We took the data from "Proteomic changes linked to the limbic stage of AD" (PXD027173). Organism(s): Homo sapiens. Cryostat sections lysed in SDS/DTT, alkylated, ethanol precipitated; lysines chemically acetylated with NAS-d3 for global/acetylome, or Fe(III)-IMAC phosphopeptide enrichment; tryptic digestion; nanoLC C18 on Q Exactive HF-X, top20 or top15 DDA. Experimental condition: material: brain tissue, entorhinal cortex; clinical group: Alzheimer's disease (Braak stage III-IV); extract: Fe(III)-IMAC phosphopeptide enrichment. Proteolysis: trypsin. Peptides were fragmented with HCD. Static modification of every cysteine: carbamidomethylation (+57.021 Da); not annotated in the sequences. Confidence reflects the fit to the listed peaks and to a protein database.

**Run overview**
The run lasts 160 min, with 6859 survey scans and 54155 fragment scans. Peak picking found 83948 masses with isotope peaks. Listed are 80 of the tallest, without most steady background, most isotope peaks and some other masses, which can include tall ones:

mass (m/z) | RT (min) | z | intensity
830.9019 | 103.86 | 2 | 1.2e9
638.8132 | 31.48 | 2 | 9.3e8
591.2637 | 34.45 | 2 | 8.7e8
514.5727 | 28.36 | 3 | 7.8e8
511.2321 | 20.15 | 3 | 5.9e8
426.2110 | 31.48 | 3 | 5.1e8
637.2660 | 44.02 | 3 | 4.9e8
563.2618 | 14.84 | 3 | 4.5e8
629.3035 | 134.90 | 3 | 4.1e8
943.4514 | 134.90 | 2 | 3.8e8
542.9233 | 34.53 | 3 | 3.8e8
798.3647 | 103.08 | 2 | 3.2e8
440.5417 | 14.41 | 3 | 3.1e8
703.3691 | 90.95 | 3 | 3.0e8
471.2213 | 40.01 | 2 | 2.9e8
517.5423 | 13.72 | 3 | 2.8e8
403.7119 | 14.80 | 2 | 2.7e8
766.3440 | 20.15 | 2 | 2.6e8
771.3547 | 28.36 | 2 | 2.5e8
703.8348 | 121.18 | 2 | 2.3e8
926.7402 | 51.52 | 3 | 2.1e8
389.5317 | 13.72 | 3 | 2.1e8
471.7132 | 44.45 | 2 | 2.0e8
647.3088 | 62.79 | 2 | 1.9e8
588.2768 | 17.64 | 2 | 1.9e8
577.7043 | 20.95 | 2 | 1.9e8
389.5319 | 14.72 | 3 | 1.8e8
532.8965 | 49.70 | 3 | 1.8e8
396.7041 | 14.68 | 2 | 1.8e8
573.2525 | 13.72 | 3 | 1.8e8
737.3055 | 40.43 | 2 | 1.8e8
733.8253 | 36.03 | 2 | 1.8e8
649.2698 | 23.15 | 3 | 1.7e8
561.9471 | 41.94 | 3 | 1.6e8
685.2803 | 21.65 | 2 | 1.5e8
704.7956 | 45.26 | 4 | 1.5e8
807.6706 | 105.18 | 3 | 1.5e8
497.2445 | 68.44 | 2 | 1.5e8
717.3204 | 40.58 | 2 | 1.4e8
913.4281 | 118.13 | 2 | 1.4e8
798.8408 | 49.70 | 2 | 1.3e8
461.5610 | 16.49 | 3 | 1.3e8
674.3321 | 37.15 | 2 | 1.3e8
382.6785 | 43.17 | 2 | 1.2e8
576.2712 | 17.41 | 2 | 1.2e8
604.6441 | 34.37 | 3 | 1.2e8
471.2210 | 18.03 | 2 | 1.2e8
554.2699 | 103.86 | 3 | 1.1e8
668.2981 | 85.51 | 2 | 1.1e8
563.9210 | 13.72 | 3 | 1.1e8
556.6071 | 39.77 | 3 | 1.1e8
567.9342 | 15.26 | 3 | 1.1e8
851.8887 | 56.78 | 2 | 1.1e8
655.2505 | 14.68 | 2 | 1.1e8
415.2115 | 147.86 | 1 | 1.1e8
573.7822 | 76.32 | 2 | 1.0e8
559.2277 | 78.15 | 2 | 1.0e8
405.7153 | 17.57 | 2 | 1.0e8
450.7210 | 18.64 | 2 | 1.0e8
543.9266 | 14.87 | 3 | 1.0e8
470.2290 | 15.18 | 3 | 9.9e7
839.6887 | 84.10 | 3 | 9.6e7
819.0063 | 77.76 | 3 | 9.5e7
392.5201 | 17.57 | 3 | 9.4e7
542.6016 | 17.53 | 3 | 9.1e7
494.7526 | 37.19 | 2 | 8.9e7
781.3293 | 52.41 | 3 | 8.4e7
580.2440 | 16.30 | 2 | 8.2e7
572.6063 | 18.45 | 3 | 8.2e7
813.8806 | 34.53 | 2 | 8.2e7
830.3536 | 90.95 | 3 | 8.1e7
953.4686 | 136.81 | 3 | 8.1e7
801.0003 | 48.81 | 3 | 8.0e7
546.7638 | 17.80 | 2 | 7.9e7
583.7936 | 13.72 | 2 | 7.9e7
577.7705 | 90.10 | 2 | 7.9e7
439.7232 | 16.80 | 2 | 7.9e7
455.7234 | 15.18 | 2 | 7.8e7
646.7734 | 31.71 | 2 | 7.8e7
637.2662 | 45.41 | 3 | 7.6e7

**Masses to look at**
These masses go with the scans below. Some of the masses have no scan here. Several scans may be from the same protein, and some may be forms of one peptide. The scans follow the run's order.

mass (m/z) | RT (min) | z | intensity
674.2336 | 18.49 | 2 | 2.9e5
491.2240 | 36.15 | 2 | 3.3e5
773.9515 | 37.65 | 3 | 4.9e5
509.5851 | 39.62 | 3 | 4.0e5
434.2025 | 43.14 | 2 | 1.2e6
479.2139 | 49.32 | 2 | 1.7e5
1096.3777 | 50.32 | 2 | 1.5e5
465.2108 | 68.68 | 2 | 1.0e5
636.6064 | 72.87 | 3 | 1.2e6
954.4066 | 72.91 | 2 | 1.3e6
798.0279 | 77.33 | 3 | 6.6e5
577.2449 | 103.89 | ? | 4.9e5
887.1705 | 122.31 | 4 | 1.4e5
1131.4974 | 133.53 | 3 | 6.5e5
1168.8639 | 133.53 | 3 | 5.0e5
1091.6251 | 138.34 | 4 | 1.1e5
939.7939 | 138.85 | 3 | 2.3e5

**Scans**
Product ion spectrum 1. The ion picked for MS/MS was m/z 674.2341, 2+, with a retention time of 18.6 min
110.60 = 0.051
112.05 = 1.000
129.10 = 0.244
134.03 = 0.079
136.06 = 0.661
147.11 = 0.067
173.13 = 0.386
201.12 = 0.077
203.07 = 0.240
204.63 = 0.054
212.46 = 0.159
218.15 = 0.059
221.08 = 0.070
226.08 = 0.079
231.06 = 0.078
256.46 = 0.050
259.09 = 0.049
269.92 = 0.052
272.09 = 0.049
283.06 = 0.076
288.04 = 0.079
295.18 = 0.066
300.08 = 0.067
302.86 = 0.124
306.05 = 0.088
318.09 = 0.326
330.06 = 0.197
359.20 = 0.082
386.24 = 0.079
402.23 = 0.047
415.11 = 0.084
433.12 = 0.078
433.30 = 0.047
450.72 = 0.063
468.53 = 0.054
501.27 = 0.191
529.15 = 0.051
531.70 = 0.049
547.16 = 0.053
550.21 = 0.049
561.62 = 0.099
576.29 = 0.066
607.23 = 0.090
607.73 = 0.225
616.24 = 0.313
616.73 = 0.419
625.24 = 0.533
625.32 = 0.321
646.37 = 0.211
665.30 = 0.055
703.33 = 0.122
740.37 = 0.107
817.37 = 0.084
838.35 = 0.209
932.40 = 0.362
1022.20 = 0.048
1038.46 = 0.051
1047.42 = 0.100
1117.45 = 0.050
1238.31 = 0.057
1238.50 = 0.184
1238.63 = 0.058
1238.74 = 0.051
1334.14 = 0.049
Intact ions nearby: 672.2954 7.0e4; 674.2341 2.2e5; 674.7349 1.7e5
Potential peptides: {"KGSLDSDNDDS[Phospho]D": "99%"}
Source protein: Electrogenic sodium bicarbonate cotransporter 1 (SLC4A4, Q9Y6R1)
Peak identities: 625.24 -> precursor-98^2+ | 932.40 -> b9 | 318.09 -> y3-98 | 203.07 -> y2-98 | 501.27 -> b5 | 703.33 -> b7 | 1047.42 -> b10 | 817.37 -> b8 | 386.24 -> b4 | 433.12 -> y4-98 | 547.16 -> y5-98

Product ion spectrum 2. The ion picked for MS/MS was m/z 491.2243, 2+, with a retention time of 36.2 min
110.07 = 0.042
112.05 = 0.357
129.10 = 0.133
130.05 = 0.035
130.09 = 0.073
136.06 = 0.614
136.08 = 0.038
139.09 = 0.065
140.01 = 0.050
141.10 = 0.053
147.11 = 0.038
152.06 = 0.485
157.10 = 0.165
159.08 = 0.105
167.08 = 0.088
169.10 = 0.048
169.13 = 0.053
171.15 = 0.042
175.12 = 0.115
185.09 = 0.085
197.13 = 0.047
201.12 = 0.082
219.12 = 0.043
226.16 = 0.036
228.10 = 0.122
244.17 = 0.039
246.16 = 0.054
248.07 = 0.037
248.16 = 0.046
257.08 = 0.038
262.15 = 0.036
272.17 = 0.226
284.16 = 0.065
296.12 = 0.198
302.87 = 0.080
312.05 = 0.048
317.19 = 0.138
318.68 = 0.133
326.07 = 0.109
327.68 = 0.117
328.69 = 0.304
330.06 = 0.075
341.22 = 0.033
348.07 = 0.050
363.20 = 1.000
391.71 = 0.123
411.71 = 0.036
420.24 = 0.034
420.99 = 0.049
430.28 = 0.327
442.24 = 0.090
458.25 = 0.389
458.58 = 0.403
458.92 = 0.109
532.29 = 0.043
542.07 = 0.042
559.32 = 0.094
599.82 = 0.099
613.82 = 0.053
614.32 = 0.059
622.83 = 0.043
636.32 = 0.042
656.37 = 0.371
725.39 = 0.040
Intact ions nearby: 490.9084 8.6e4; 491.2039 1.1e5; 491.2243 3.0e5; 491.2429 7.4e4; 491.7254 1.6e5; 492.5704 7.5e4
Potential peptides: {"TGS[Phospho]PELAAR": "99%"}
Source protein: Protein turtle homolog B (IGSF9B, Q9UPX0)
Peak identities: 363.20 -> y7-98^2+ | 656.37 -> y6 | 430.28 -> y4 | 328.69 -> y6^2+ | 317.19 -> y3 | 391.71 -> y8-98^2+ | 228.10 -> b3-98 | 175.12 -> y1 | 326.07 -> b3 | 159.08 -> b2 | 559.32 -> y5 | 442.24 -> precursor-98^2+ | 246.16 -> y2 | 725.39 -> y7-98

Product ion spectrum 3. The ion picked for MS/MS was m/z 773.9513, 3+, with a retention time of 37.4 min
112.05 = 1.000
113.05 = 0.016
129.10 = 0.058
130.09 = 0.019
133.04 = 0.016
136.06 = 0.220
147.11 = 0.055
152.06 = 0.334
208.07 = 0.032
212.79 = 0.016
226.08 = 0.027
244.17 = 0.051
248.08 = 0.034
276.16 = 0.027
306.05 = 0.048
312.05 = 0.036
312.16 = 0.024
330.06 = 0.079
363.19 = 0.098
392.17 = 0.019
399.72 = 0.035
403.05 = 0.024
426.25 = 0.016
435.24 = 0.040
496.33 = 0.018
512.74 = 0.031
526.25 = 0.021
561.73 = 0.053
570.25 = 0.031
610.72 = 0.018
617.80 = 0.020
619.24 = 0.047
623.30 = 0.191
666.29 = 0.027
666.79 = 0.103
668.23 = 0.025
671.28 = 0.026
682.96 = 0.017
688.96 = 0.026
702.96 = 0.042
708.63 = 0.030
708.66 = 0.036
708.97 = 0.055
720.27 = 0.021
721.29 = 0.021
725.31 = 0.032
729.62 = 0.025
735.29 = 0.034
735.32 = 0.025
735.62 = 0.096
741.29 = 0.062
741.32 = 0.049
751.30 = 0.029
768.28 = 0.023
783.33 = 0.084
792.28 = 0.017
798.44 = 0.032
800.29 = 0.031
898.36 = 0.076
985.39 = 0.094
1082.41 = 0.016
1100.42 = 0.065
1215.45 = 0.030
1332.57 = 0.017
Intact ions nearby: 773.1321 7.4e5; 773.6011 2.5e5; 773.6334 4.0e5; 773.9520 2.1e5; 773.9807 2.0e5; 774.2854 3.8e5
Potential peptides: {"KKGS[Phospho]LDS[Phospho]DNDDSDCPYSEK": "99%"}
Source protein: Electrogenic sodium bicarbonate cotransporter 1 (SLC4A4, Q9Y6R1)
Peak identities: 623.30 -> y5 | 363.19 -> y3 | 985.39 -> y8 | 783.33 -> y6 | 898.36 -> y7 | 1100.42 -> y9 | 741.29 -> precursor-98^3+ | 129.10 -> b2^2+ | 147.11 -> y1 | 561.73 -> b10-98^2+ | 619.24 -> b11-98^2+ | 800.29 -> b14-98^2+ | 1215.45 -> y10 | 276.16 -> y2 | 668.23 -> b11^2+ | 312.16 -> y5^2+ | 768.28 -> precursor-17^3+ | 526.25 -> y4 | 720.27 -> b13-98^2+ | 392.17 -> y6^2+ | 130.09 -> y1-17 | 496.33 -> b5-98 | 610.72 -> b10^2+ | 1082.41 -> y9-18 | 133.04 -> imm C(cam)

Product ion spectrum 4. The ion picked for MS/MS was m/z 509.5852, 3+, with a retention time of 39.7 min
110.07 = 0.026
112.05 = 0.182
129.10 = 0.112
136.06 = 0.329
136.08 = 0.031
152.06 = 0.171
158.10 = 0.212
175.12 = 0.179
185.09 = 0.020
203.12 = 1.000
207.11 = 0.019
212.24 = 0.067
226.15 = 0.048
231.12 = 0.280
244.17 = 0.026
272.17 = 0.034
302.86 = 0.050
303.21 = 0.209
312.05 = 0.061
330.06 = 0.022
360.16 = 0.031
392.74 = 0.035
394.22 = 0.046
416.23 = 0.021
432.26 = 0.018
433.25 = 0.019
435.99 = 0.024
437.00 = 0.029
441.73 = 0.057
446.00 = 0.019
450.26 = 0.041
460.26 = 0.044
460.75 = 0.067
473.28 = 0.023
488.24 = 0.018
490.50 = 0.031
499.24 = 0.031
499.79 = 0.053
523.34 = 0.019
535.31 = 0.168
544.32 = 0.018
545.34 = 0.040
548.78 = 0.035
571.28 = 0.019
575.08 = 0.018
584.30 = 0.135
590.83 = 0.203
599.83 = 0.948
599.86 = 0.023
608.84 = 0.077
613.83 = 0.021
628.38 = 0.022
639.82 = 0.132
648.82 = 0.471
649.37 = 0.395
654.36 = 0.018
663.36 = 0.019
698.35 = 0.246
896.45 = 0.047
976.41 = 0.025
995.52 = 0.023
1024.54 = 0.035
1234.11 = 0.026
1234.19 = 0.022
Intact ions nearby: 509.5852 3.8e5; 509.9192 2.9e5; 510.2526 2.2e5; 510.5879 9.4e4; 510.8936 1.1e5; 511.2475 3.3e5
Potential peptides: {"MVEAVDRT[Phospho]IEKR": "99%"}
Source protein: Protein ZNF365 (ZNF365, Q70YC5)
Peak identities: 203.12 -> a2 | 599.83 -> y10-98^2+ | 648.82 -> y10^2+ | 649.37 -> y11-98^2+ | 231.12 -> b2 | 698.35 -> y11^2+ | 303.21 -> y2 | 175.12 -> y1 | 535.31 -> y9-98^2+ | 584.30 -> y9^2+ | 639.82 -> y10-18^2+ | 441.73 -> y6^2+ | 499.79 -> y8-98^2+ | 450.26 -> y7-98^2+ | 545.34 -> y4 | 548.78 -> y8^2+ | 392.74 -> y6-98^2+ | 499.24 -> y7^2+ | 360.16 -> b3 | 628.38 -> y5-98 | 432.26 -> y3

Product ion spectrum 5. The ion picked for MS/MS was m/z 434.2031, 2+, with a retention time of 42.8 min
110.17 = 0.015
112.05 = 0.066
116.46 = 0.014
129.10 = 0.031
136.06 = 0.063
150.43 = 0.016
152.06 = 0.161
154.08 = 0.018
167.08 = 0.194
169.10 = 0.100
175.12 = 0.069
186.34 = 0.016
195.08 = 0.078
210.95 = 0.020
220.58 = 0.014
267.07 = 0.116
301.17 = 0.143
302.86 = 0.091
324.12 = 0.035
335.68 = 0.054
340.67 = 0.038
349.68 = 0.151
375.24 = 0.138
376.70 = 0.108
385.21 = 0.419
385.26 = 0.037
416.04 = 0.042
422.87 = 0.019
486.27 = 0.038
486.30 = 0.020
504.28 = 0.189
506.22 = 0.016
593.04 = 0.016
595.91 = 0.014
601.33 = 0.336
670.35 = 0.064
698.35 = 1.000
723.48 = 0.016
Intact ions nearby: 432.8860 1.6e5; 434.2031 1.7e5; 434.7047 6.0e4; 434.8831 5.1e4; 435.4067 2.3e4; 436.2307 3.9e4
Potential peptides: {"VS[Phospho]PESIR": "99%"}
Source protein: Protein turtle homolog B (IGSF9B, Q9UPX0)
Peak identities: 385.21 -> precursor-98^2+ | 601.33 -> y5 | 504.28 -> y4 | 301.17 -> y5^2+ | 375.24 -> y3 | 267.07 -> b2 | 169.10 -> b2-98 | 175.12 -> y1 | 670.35 -> y6-98 | 335.68 -> y6-98^2+ | 486.27 -> y4-18

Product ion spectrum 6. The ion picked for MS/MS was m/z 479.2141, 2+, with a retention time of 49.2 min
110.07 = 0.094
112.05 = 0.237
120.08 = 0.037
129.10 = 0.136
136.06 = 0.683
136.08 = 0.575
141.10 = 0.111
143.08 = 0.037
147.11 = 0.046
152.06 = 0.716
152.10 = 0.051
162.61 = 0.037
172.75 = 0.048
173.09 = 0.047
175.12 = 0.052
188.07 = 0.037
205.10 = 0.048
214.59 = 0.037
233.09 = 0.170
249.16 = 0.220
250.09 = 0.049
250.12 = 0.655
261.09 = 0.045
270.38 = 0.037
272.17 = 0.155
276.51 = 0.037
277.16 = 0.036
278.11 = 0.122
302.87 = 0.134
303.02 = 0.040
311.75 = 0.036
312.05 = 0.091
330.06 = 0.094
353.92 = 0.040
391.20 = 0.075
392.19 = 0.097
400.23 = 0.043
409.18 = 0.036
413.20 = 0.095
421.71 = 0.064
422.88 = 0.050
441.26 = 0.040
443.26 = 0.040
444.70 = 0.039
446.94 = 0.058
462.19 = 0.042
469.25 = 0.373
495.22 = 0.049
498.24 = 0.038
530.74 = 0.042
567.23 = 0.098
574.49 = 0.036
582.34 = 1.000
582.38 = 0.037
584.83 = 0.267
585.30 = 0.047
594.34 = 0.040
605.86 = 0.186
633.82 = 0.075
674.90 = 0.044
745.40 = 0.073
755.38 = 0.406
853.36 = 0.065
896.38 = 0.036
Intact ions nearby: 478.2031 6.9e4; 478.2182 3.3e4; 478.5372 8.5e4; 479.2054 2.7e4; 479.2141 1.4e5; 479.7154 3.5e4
Potential peptides: {"NYLS[Phospho]QPR": "99%"}
Source protein: V-type proton ATPase subunit B, brain isoform (ATP6V1B2, P21281)
Peak identities: 582.34 -> y5-98 | 250.12 -> a2 | 136.08 -> imm Y | 469.25 -> y4-98 | 272.17 -> y2 | 278.11 -> b2 | 567.23 -> y4 | 391.20 -> b3 | 745.40 -> y6-98 | 175.12 -> y1 | 261.09 -> b2-17 | 400.23 -> y3

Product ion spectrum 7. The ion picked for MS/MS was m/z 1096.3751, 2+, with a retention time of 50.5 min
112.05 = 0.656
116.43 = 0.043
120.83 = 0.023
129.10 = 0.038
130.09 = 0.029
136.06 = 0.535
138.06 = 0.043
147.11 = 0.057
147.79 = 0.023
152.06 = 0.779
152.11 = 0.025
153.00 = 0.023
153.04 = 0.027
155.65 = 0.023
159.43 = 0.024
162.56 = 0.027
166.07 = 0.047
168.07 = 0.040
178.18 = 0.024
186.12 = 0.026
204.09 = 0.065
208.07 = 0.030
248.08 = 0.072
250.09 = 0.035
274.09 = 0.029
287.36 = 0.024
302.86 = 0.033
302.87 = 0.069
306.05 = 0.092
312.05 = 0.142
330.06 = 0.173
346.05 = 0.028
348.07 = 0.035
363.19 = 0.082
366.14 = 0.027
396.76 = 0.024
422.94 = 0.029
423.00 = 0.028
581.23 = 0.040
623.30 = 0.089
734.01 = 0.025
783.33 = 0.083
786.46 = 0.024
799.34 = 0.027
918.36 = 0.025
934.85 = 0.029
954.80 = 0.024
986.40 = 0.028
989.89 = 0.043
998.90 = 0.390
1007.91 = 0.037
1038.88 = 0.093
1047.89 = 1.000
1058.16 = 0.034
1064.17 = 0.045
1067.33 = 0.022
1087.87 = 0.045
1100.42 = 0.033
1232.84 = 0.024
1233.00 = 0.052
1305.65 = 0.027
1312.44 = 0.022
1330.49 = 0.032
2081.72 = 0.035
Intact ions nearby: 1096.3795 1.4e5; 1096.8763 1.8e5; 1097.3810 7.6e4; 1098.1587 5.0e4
Against scan 3, the neutral mass is about 128.10 Da lighter. Recurring here: that scan's y1, y3, y5, y6 and y9.
Potential peptides: {"KGS[Phospho]LDS[Phospho]DNDDSDCPYSEK": "70%", "KGS[Phospho]LDSDNDDS[Phospho]DCPYSEK": "15%"}
The fragments leave the site open.
Source protein: Electrogenic sodium bicarbonate cotransporter 1 (SLC4A4, Q9Y6R1)
Peak identities under the best match: 623.30 -> y5 | 783.33 -> y6 | 363.19 -> y3 | 147.11 -> y1 | 1087.87 -> precursor-17^2+ | 581.23 -> b5 | 129.10 -> y1-18 | 1100.42 -> y9 | 130.09 -> y1-17 | 186.12 -> b2

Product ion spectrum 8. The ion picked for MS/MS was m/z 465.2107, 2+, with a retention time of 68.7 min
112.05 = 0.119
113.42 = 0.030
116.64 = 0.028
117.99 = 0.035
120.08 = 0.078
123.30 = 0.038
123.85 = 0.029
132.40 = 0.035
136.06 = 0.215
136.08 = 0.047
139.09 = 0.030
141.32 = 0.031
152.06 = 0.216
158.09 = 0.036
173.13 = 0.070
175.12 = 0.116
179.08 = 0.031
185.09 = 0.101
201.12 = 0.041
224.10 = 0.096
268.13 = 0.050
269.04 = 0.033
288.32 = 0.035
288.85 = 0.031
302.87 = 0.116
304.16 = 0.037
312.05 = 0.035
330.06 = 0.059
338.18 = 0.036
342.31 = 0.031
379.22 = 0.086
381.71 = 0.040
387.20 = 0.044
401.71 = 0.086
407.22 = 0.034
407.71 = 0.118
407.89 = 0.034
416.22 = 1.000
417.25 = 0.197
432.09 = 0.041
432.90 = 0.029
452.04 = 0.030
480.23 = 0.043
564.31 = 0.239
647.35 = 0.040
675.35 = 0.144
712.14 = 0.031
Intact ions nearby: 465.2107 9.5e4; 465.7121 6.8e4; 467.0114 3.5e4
Potential peptides: {"S[Phospho]PTFLER": "65%", "SPT[Phospho]FLER": "35%"}
The fragments leave the site open.
Source protein: Electrogenic sodium bicarbonate cotransporter 1 (SLC4A4, Q9Y6R1)
Peak identities under the best match: 416.22 -> precursor-98^2+ | 564.31 -> y4 | 417.25 -> y3 | 175.12 -> y1 | 120.08 -> imm F | 268.13 -> b3-98 | 647.35 -> y5-18 | 381.71 -> y6^2+ | 304.16 -> y2 | 158.09 -> y1-17

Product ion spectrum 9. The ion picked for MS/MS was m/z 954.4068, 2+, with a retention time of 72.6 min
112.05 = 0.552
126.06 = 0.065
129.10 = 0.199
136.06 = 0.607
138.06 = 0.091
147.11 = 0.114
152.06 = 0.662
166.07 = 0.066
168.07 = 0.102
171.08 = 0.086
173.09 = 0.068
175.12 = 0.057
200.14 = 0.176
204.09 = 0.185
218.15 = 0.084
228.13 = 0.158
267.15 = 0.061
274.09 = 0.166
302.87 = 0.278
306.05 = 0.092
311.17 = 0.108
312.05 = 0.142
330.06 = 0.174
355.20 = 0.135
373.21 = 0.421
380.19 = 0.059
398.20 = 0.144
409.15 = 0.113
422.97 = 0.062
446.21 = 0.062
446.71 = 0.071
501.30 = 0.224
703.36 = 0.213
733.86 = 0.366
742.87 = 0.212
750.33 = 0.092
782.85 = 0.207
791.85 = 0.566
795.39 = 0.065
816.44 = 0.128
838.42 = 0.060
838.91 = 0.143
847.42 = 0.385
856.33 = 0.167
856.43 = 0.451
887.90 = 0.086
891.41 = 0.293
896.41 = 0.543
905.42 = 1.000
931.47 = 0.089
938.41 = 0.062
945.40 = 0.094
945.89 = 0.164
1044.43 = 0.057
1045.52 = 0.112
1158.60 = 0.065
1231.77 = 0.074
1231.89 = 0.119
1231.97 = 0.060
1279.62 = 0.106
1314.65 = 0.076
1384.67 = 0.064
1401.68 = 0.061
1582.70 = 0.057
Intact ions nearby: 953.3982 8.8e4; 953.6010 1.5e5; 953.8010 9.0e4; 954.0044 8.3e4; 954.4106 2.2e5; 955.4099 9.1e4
Potential peptides: {"NLT[Phospho]SSS[Phospho]LNDISDKPEK": "70%", "NLT[Phospho]SS[Phospho]SLNDISDKPEK": "25%"}
The fragments leave the site open.
Source protein: Electrogenic sodium bicarbonate cotransporter 1 (SLC4A4, Q9Y6R1)
Peak identities under the best match: 905.42 -> precursor-98^2+ | 791.85 -> y14-98^2+ | 373.21 -> y3 | 501.30 -> y4 | 703.36 -> y6 | 129.10 -> y1-18 | 200.14 -> a2 | 945.89 -> precursor-17^2+ | 228.13 -> b2 | 398.20 -> b4-98 | 355.20 -> y3-18 | 816.44 -> y7 | 147.11 -> y1 | 409.15 -> b3 | 1045.52 -> y9 | 311.17 -> b3-98 | 945.40 -> precursor-18^2+ | 750.33 -> y13^2+ | 931.47 -> y8 | 1314.65 -> y12-98 | 1158.60 -> y10 | 1401.68 -> y13-98 | 1582.70 -> y14-98

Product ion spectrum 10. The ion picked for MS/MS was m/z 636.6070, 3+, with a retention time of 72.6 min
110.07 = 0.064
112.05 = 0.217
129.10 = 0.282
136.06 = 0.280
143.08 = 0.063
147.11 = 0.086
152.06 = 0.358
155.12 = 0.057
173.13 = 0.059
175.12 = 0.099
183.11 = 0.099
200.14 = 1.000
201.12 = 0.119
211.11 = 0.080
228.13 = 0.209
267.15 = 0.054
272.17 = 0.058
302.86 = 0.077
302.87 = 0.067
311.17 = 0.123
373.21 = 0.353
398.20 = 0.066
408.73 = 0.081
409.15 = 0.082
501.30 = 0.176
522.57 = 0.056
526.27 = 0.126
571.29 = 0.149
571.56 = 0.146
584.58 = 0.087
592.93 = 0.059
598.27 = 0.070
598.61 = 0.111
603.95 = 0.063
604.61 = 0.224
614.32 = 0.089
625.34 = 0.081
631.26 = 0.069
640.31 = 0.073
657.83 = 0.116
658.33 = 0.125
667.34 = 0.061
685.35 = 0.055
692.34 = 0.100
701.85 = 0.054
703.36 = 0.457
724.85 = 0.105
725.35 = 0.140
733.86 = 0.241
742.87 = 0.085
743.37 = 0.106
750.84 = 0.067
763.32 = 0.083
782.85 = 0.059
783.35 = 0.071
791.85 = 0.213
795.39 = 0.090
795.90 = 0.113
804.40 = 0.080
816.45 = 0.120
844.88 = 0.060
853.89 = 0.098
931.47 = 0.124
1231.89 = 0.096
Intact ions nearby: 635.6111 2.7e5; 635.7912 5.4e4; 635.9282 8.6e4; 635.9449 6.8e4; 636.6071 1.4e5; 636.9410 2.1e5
Potential peptides: {"NLT[Phospho]SSS[Phospho]LNDISDKPEK": "80%", "NLTS[Phospho]SS[Phospho]LNDISDKPEK": "10%", "NLT[Phospho]SS[Phospho]SLNDISDKPEK": "5%"}
The fragments leave the site open.
Source protein: Electrogenic sodium bicarbonate cotransporter 1 (SLC4A4, Q9Y6R1)
Peak identities under the best match: 200.14 -> a2 | 703.36 -> y6 | 373.21 -> y3 | 129.10 -> y1-18 | 791.85 -> y14-98^2+ | 228.13 -> b2 | 501.30 -> y4 | 571.29 -> y10-17^2+ | 658.33 -> y12-98^2+ iso1 | 931.47 -> y8 | 311.17 -> b3-98 | 816.45 -> y7 | 201.12 -> internal IS | 657.83 -> y12-98^2+ | 183.11 -> internal IS-18 | 614.32 -> y11-98^2+ | 147.11 -> y1 | 409.15 -> b3 | 408.73 -> y7^2+ | 211.11 -> b2-17 | 398.20 -> b4-98 | 603.95 -> precursor-98^3+ | 173.13 -> internal IS-28 | 685.35 -> y6-18

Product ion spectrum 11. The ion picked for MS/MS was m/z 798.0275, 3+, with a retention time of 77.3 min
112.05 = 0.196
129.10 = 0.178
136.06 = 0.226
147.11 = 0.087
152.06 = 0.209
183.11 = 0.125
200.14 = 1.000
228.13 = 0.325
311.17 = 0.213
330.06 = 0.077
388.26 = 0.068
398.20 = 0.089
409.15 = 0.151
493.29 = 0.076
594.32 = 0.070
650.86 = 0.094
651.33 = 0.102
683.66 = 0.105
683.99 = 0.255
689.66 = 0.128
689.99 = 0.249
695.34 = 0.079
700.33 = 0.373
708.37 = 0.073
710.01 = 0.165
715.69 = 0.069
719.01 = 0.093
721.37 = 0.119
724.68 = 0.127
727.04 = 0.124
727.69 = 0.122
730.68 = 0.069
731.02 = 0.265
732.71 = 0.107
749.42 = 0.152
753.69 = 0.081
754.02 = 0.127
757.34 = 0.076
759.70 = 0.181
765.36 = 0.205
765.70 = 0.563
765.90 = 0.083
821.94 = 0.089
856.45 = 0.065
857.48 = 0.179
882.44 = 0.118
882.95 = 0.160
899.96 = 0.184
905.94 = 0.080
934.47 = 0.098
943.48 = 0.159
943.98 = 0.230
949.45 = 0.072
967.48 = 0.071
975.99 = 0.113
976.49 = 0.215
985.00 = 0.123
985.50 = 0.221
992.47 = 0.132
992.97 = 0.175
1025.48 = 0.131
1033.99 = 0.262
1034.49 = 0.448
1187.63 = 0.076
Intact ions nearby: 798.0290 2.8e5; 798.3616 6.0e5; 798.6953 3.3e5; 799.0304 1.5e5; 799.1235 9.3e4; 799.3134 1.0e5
Potential peptides: {"NLT[Phospho]SSS[Phospho]LNDISDKPEKDQLK": "95%"}
Source protein: Electrogenic sodium bicarbonate cotransporter 1 (SLC4A4, Q9Y6R1)
Peak identities: 200.14 -> a2 | 1034.49 -> y18-98^2+ iso1 | 228.13 -> b2 | 1033.99 -> y18-98^2+ | 943.98 -> y17-98^2+ iso1 | 311.17 -> b3-98 | 765.36 -> precursor-98^3+ | 899.96 -> y16-98^2+ | 857.48 -> y7 | 129.10 -> y1-18 | 992.97 -> y17^2+ iso1 | 943.48 -> y17-98^2+ | 409.15 -> b3 | 992.47 -> y17^2+ | 650.86 -> y11^2+ | 821.94 -> y14^2+ | 398.20 -> b4-98 | 147.11 -> y1 | 1187.63 -> y10 | 493.29 -> y8^2+ | 708.37 -> y12^2+ | 594.32 -> y10^2+ | 388.26 -> y3 | 856.45 -> y15-98^2+

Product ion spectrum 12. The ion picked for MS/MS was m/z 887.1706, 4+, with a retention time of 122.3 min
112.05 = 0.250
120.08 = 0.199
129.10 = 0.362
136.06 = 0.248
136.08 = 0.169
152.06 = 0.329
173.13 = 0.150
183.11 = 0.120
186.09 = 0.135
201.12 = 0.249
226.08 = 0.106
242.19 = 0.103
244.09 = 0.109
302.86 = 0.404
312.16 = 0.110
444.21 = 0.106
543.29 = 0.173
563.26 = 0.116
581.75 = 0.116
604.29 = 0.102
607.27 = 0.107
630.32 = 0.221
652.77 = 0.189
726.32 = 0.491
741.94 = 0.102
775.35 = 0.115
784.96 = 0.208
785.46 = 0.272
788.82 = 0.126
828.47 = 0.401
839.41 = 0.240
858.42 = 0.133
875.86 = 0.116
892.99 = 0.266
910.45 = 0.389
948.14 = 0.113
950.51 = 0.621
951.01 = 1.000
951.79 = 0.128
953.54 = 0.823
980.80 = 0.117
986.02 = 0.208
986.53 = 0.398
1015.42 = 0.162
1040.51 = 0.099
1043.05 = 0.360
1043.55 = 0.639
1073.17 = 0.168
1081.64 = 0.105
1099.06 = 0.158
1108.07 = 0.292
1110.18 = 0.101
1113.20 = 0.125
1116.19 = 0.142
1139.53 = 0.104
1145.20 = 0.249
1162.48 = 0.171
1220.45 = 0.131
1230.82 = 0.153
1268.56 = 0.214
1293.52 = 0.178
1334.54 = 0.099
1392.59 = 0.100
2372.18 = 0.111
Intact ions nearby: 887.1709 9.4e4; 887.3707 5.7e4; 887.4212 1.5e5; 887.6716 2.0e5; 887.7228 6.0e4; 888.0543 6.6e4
Potential peptides: {"ISENYSDKS[Phospho]DIENADESSSSILKPLISPAAER": "50%", "ISENYS[Phospho]DKSDIENADESSSSILKPLISPAAER": "35%"}
The fragments leave the site open.
Source protein: Electrogenic sodium bicarbonate cotransporter 1 (SLC4A4, Q9Y6R1)
Peak identities under the best match: 951.01 -> y18^2+ iso1 | 953.54 -> y9 | 1043.55 -> y20^2+ iso1 | 950.51 -> y18^2+ | 828.47 -> y16^2+ | 986.53 -> y19^2+ iso1 | 1043.05 -> y20^2+ | 785.46 -> y15^2+ iso1 | 892.99 -> y17^2+ | 201.12 -> b2 | 630.32 -> y6 | 784.96 -> y15^2+ | 986.02 -> y19^2+ | 543.29 -> y5 | 136.08 -> imm Y | 1099.06 -> y21-17^2+ | 173.13 -> a2 | 183.11 -> b2-18 | 312.16 -> b3-18 | 607.27 -> b5 | 444.21 -> b4 | 1081.64 -> y10

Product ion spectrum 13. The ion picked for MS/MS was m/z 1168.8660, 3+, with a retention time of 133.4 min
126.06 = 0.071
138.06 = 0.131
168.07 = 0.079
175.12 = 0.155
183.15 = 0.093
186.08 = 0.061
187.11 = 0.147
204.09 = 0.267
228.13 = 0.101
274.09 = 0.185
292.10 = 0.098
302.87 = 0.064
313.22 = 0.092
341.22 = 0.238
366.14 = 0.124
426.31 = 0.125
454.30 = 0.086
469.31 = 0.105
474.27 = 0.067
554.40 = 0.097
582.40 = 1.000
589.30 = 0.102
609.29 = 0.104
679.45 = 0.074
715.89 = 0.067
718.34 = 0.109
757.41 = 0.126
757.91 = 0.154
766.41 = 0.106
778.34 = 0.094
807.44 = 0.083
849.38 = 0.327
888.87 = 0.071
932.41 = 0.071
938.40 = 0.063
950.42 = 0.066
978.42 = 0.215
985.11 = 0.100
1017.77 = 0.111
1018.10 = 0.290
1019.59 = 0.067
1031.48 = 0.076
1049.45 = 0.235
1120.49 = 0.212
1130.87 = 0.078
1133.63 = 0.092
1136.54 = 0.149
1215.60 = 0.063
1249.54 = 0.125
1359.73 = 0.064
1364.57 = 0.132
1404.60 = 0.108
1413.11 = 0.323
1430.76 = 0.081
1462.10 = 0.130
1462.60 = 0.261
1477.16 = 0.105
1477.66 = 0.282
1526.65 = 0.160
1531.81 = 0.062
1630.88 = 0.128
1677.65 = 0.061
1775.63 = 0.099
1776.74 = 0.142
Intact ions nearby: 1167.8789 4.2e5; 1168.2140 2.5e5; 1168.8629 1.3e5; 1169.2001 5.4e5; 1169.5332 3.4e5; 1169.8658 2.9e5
Potential peptides: {"KLGGLLPPGGEGGPEATVVS[Phospho]DEDEAAEMEDEAVR": "99%"}
Source protein: 1-phosphatidylinositol 4,5-bisphosphate phosphodiesterase delta-1 (PLCD1, P51178)
Peak identities: 582.40 -> b6 | 849.38 -> y7 | 1413.11 -> y28-98^2+ | 1462.60 -> y28^2+ iso1 | 341.22 -> internal LGGL | 1049.45 -> y9 | 978.42 -> y8 | 1120.49 -> y10 | 175.12 -> y1 | 757.91 -> b17-18^2+ iso1 | 1364.57 -> y12 | 1462.10 -> y28^2+ | 1630.88 -> b18 | 757.41 -> b17-18^2+ | 1249.54 -> y11 | 718.34 -> y6 | 766.41 -> b17^2+ | 469.31 -> b5 | 589.30 -> y5 | 228.13 -> internal LGG | 1775.63 -> y15 | 554.40 -> a6 | 1133.63 -> b13 | 1430.76 -> b16 | 679.45 -> b7 | 888.87 -> y16-98^2+ | 474.27 -> y4 | 715.89 -> b16^2+ | 1019.59 -> b11 | 1359.73 -> b15 | 938.40 -> y17-98^2+ | 1531.81 -> b17 | 1677.65 -> y15-98

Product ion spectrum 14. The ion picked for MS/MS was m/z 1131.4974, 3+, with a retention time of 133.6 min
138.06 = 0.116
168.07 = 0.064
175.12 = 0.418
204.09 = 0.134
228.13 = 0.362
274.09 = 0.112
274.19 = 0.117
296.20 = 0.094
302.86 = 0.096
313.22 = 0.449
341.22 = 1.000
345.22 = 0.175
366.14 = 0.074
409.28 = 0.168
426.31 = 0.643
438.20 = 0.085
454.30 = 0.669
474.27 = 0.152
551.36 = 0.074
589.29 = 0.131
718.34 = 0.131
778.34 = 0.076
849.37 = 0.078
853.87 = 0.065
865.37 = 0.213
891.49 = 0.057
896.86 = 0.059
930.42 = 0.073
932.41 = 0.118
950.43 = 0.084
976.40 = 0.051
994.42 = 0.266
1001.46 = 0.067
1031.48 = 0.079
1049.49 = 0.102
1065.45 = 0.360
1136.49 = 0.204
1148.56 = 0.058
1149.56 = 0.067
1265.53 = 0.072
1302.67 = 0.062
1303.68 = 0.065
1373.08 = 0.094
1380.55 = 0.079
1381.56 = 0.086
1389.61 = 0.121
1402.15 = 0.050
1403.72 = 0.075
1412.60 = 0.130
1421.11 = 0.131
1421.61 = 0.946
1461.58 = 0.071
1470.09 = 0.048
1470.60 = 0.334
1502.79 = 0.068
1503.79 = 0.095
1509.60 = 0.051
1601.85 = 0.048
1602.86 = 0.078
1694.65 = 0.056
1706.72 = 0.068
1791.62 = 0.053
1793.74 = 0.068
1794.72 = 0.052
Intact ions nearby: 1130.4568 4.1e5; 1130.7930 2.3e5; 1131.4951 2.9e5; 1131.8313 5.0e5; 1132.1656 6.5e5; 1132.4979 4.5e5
Compared with scan 13, the neutral mass is about 112.11 Da lighter. Recurring here: scan 13's y1, y4, y5 and y6.
Potential peptides: {"LGGLLPPGGEGGPEATVVS[Phospho]DEDEAAEM[Oxidation]EDEAVR": "99%"}
Source protein: 1-phosphatidylinositol 4,5-bisphosphate phosphodiesterase delta-1 (PLCD1, P51178)
Peak identities: 341.22 -> b4 | 454.30 -> b5 | 426.31 -> a5 | 313.22 -> a4 | 175.12 -> y1 | 228.13 -> b3 | 1065.45 -> y9 | 994.42 -> y8 | 865.37 -> y7 | 1136.49 -> y10 | 345.22 -> y3 | 474.27 -> y4 | 589.29 -> y5 | 1421.11 -> y28-98^2+ | 718.34 -> y6 | 274.19 -> y2 | 1503.79 -> b17 iso1 | 1381.56 -> y12 iso1 | 438.20 -> internal PPGGE | 1380.55 -> y12 | 1602.86 -> b18 iso1 | 1403.72 -> b16 | 551.36 -> b6 | 930.42 -> y8-64 | 1265.53 -> y11 | 1461.58 -> y28-17^2+ | 1502.79 -> b17 | 1001.46 -> y9-64 | 1303.68 -> b15 iso1 | 1302.67 -> b15 | 896.86 -> y16-98^2+ | 891.49 -> b10 | 1791.62 -> y15 | 976.40 -> y8-18 | 1509.60 -> y13 | 1601.85 -> b18 | 1470.09 -> y28^2+

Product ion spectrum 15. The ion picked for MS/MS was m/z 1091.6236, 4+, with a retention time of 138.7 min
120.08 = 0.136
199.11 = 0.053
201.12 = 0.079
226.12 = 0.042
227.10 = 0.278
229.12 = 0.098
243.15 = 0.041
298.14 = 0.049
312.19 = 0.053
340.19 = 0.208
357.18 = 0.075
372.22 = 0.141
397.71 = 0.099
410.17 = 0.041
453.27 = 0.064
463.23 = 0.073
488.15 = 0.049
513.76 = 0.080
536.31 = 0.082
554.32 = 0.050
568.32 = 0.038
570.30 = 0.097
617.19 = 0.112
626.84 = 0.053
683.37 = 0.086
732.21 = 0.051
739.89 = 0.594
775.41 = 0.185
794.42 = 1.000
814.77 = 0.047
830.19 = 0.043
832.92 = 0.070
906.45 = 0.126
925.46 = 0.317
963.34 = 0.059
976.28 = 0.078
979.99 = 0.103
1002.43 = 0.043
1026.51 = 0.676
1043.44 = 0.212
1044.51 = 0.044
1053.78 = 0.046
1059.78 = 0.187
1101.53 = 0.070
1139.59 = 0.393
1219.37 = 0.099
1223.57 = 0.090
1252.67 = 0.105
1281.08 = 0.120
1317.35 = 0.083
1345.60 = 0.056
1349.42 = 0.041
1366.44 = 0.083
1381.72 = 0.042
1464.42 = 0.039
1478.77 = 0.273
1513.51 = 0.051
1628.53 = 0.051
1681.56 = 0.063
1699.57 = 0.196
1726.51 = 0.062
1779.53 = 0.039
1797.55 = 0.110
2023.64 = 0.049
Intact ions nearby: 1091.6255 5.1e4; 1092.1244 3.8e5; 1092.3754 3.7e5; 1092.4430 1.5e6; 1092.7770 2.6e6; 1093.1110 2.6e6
Potential peptides: no reliable match

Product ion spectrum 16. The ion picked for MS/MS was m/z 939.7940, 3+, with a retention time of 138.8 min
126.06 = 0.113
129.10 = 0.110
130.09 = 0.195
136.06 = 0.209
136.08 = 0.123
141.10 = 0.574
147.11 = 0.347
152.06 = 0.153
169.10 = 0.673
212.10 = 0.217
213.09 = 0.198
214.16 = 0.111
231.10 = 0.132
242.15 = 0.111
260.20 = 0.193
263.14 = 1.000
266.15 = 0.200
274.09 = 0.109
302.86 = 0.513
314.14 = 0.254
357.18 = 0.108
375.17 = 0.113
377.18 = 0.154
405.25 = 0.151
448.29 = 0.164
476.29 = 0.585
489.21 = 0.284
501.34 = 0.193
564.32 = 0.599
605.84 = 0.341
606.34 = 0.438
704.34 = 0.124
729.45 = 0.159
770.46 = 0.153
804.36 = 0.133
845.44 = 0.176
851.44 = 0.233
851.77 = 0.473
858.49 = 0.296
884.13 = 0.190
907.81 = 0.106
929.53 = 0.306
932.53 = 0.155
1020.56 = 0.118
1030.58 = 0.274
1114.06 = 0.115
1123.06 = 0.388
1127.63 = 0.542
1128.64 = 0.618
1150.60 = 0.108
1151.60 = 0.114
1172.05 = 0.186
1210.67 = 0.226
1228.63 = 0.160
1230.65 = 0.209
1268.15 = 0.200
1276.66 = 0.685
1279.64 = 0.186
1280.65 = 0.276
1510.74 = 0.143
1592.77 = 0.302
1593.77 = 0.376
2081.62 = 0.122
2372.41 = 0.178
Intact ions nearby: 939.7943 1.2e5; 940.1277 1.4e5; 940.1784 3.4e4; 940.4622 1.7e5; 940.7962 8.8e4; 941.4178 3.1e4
Potential peptides: {"APPPLPPVYSMETET[Phospho]PTAEDIQLLK": "95%"}
Source protein: Serine/threonine-protein phosphatase 2A 56 kDa regulatory subunit delta isoform (PPP2R5D, Q14738)
Peak identities: 169.10 -> b2 | 1128.64 -> y10 iso1 | 564.32 -> y10^2+ | 476.29 -> b5 | 141.10 -> a2 | 1127.63 -> y10 | 606.34 -> y11-98^2+ iso1 | 1593.77 -> b15-98 iso1 | 147.11 -> y1 | 605.84 -> y11-98^2+ | 929.53 -> y8 | 1592.77 -> b15-98 | 858.49 -> y7 | 1280.65 -> b12 iso1 | 1030.58 -> y9 | 1210.67 -> y11-98 | 266.15 -> b3 | 130.09 -> y1-17 | 501.34 -> y4 | 260.20 -> y2 | 1279.64 -> b12 | 448.29 -> a5 | 729.45 -> y6 | 932.53 -> b9 | 405.25 -> internal PPPL | 136.08 -> imm Y | 1151.60 -> b11 iso1 | 129.10 -> y1-18 | 1150.60 -> b11 | 357.18 -> internal DIQ

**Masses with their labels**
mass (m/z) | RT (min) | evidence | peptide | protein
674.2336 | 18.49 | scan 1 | KGSLDSDNDDS[Phospho]D | SLC4A4
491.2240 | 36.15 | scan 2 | TGS[Phospho]PELAAR | IGSF9B
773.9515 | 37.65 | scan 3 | KKGS[Phospho]LDS[Phospho]DNDDSDCPYSEK | SLC4A4
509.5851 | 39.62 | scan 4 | MVEAVDRT[Phospho]IEKR | ZNF365
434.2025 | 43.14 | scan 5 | VS[Phospho]PESIR | IGSF9B
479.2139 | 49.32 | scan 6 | NYLS[Phospho]QPR | ATP6V1B2
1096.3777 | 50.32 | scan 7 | KGS[Phospho]LDS[Phospho]DNDDSDCPYSEK (site uncertain) | SLC4A4
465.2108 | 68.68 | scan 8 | S[Phospho]PTFLER (site uncertain) | SLC4A4
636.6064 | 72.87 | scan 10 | NLT[Phospho]SSS[Phospho]LNDISDKPEK (site uncertain) | SLC4A4
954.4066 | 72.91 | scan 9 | NLT[Phospho]SSS[Phospho]LNDISDKPEK (site uncertain) | SLC4A4
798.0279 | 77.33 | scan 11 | NLT[Phospho]SSS[Phospho]LNDISDKPEKDQLK | SLC4A4
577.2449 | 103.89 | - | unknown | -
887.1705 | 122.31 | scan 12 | ISENYSDKS[Phospho]DIENADESSSSILKPLISPAAER (site uncertain) | SLC4A4
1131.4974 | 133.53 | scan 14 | LGGLLPPGGEGGPEATVVS[Phospho]DEDEAAEM[Oxidation]EDEAVR | PLCD1
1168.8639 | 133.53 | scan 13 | KLGGLLPPGGEGGPEATVVS[Phospho]DEDEAAEMEDEAVR | PLCD1
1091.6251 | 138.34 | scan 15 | unknown | -
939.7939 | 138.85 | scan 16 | APPPLPPVYSMETET[Phospho]PTAEDIQLLK | PPP2R5D

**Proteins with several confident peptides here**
- Scans 1, 3, 7, 8, 9, 10, 11 and 12: 7 peptides of Electrogenic sodium bicarbonate cotransporter 1 (SLC4A4, Q9Y6R1). These scans cover residues 60-91, 252-271, 1023-1041 and 1069-1075 of its 1079 residues.
- Scans 2 and 5: 2 peptides of Protein turtle homolog B (IGSF9B, Q9UPX0). These scans cover residues 782-788 and 1213-1221 of its 1349 residues.
- Scans 13 and 14: 2 peptides of 1-phosphatidylinositol 4,5-bisphosphate phosphodiesterase delta-1 (PLCD1, P51178). These scans cover residues 441-474 of its 756 residues.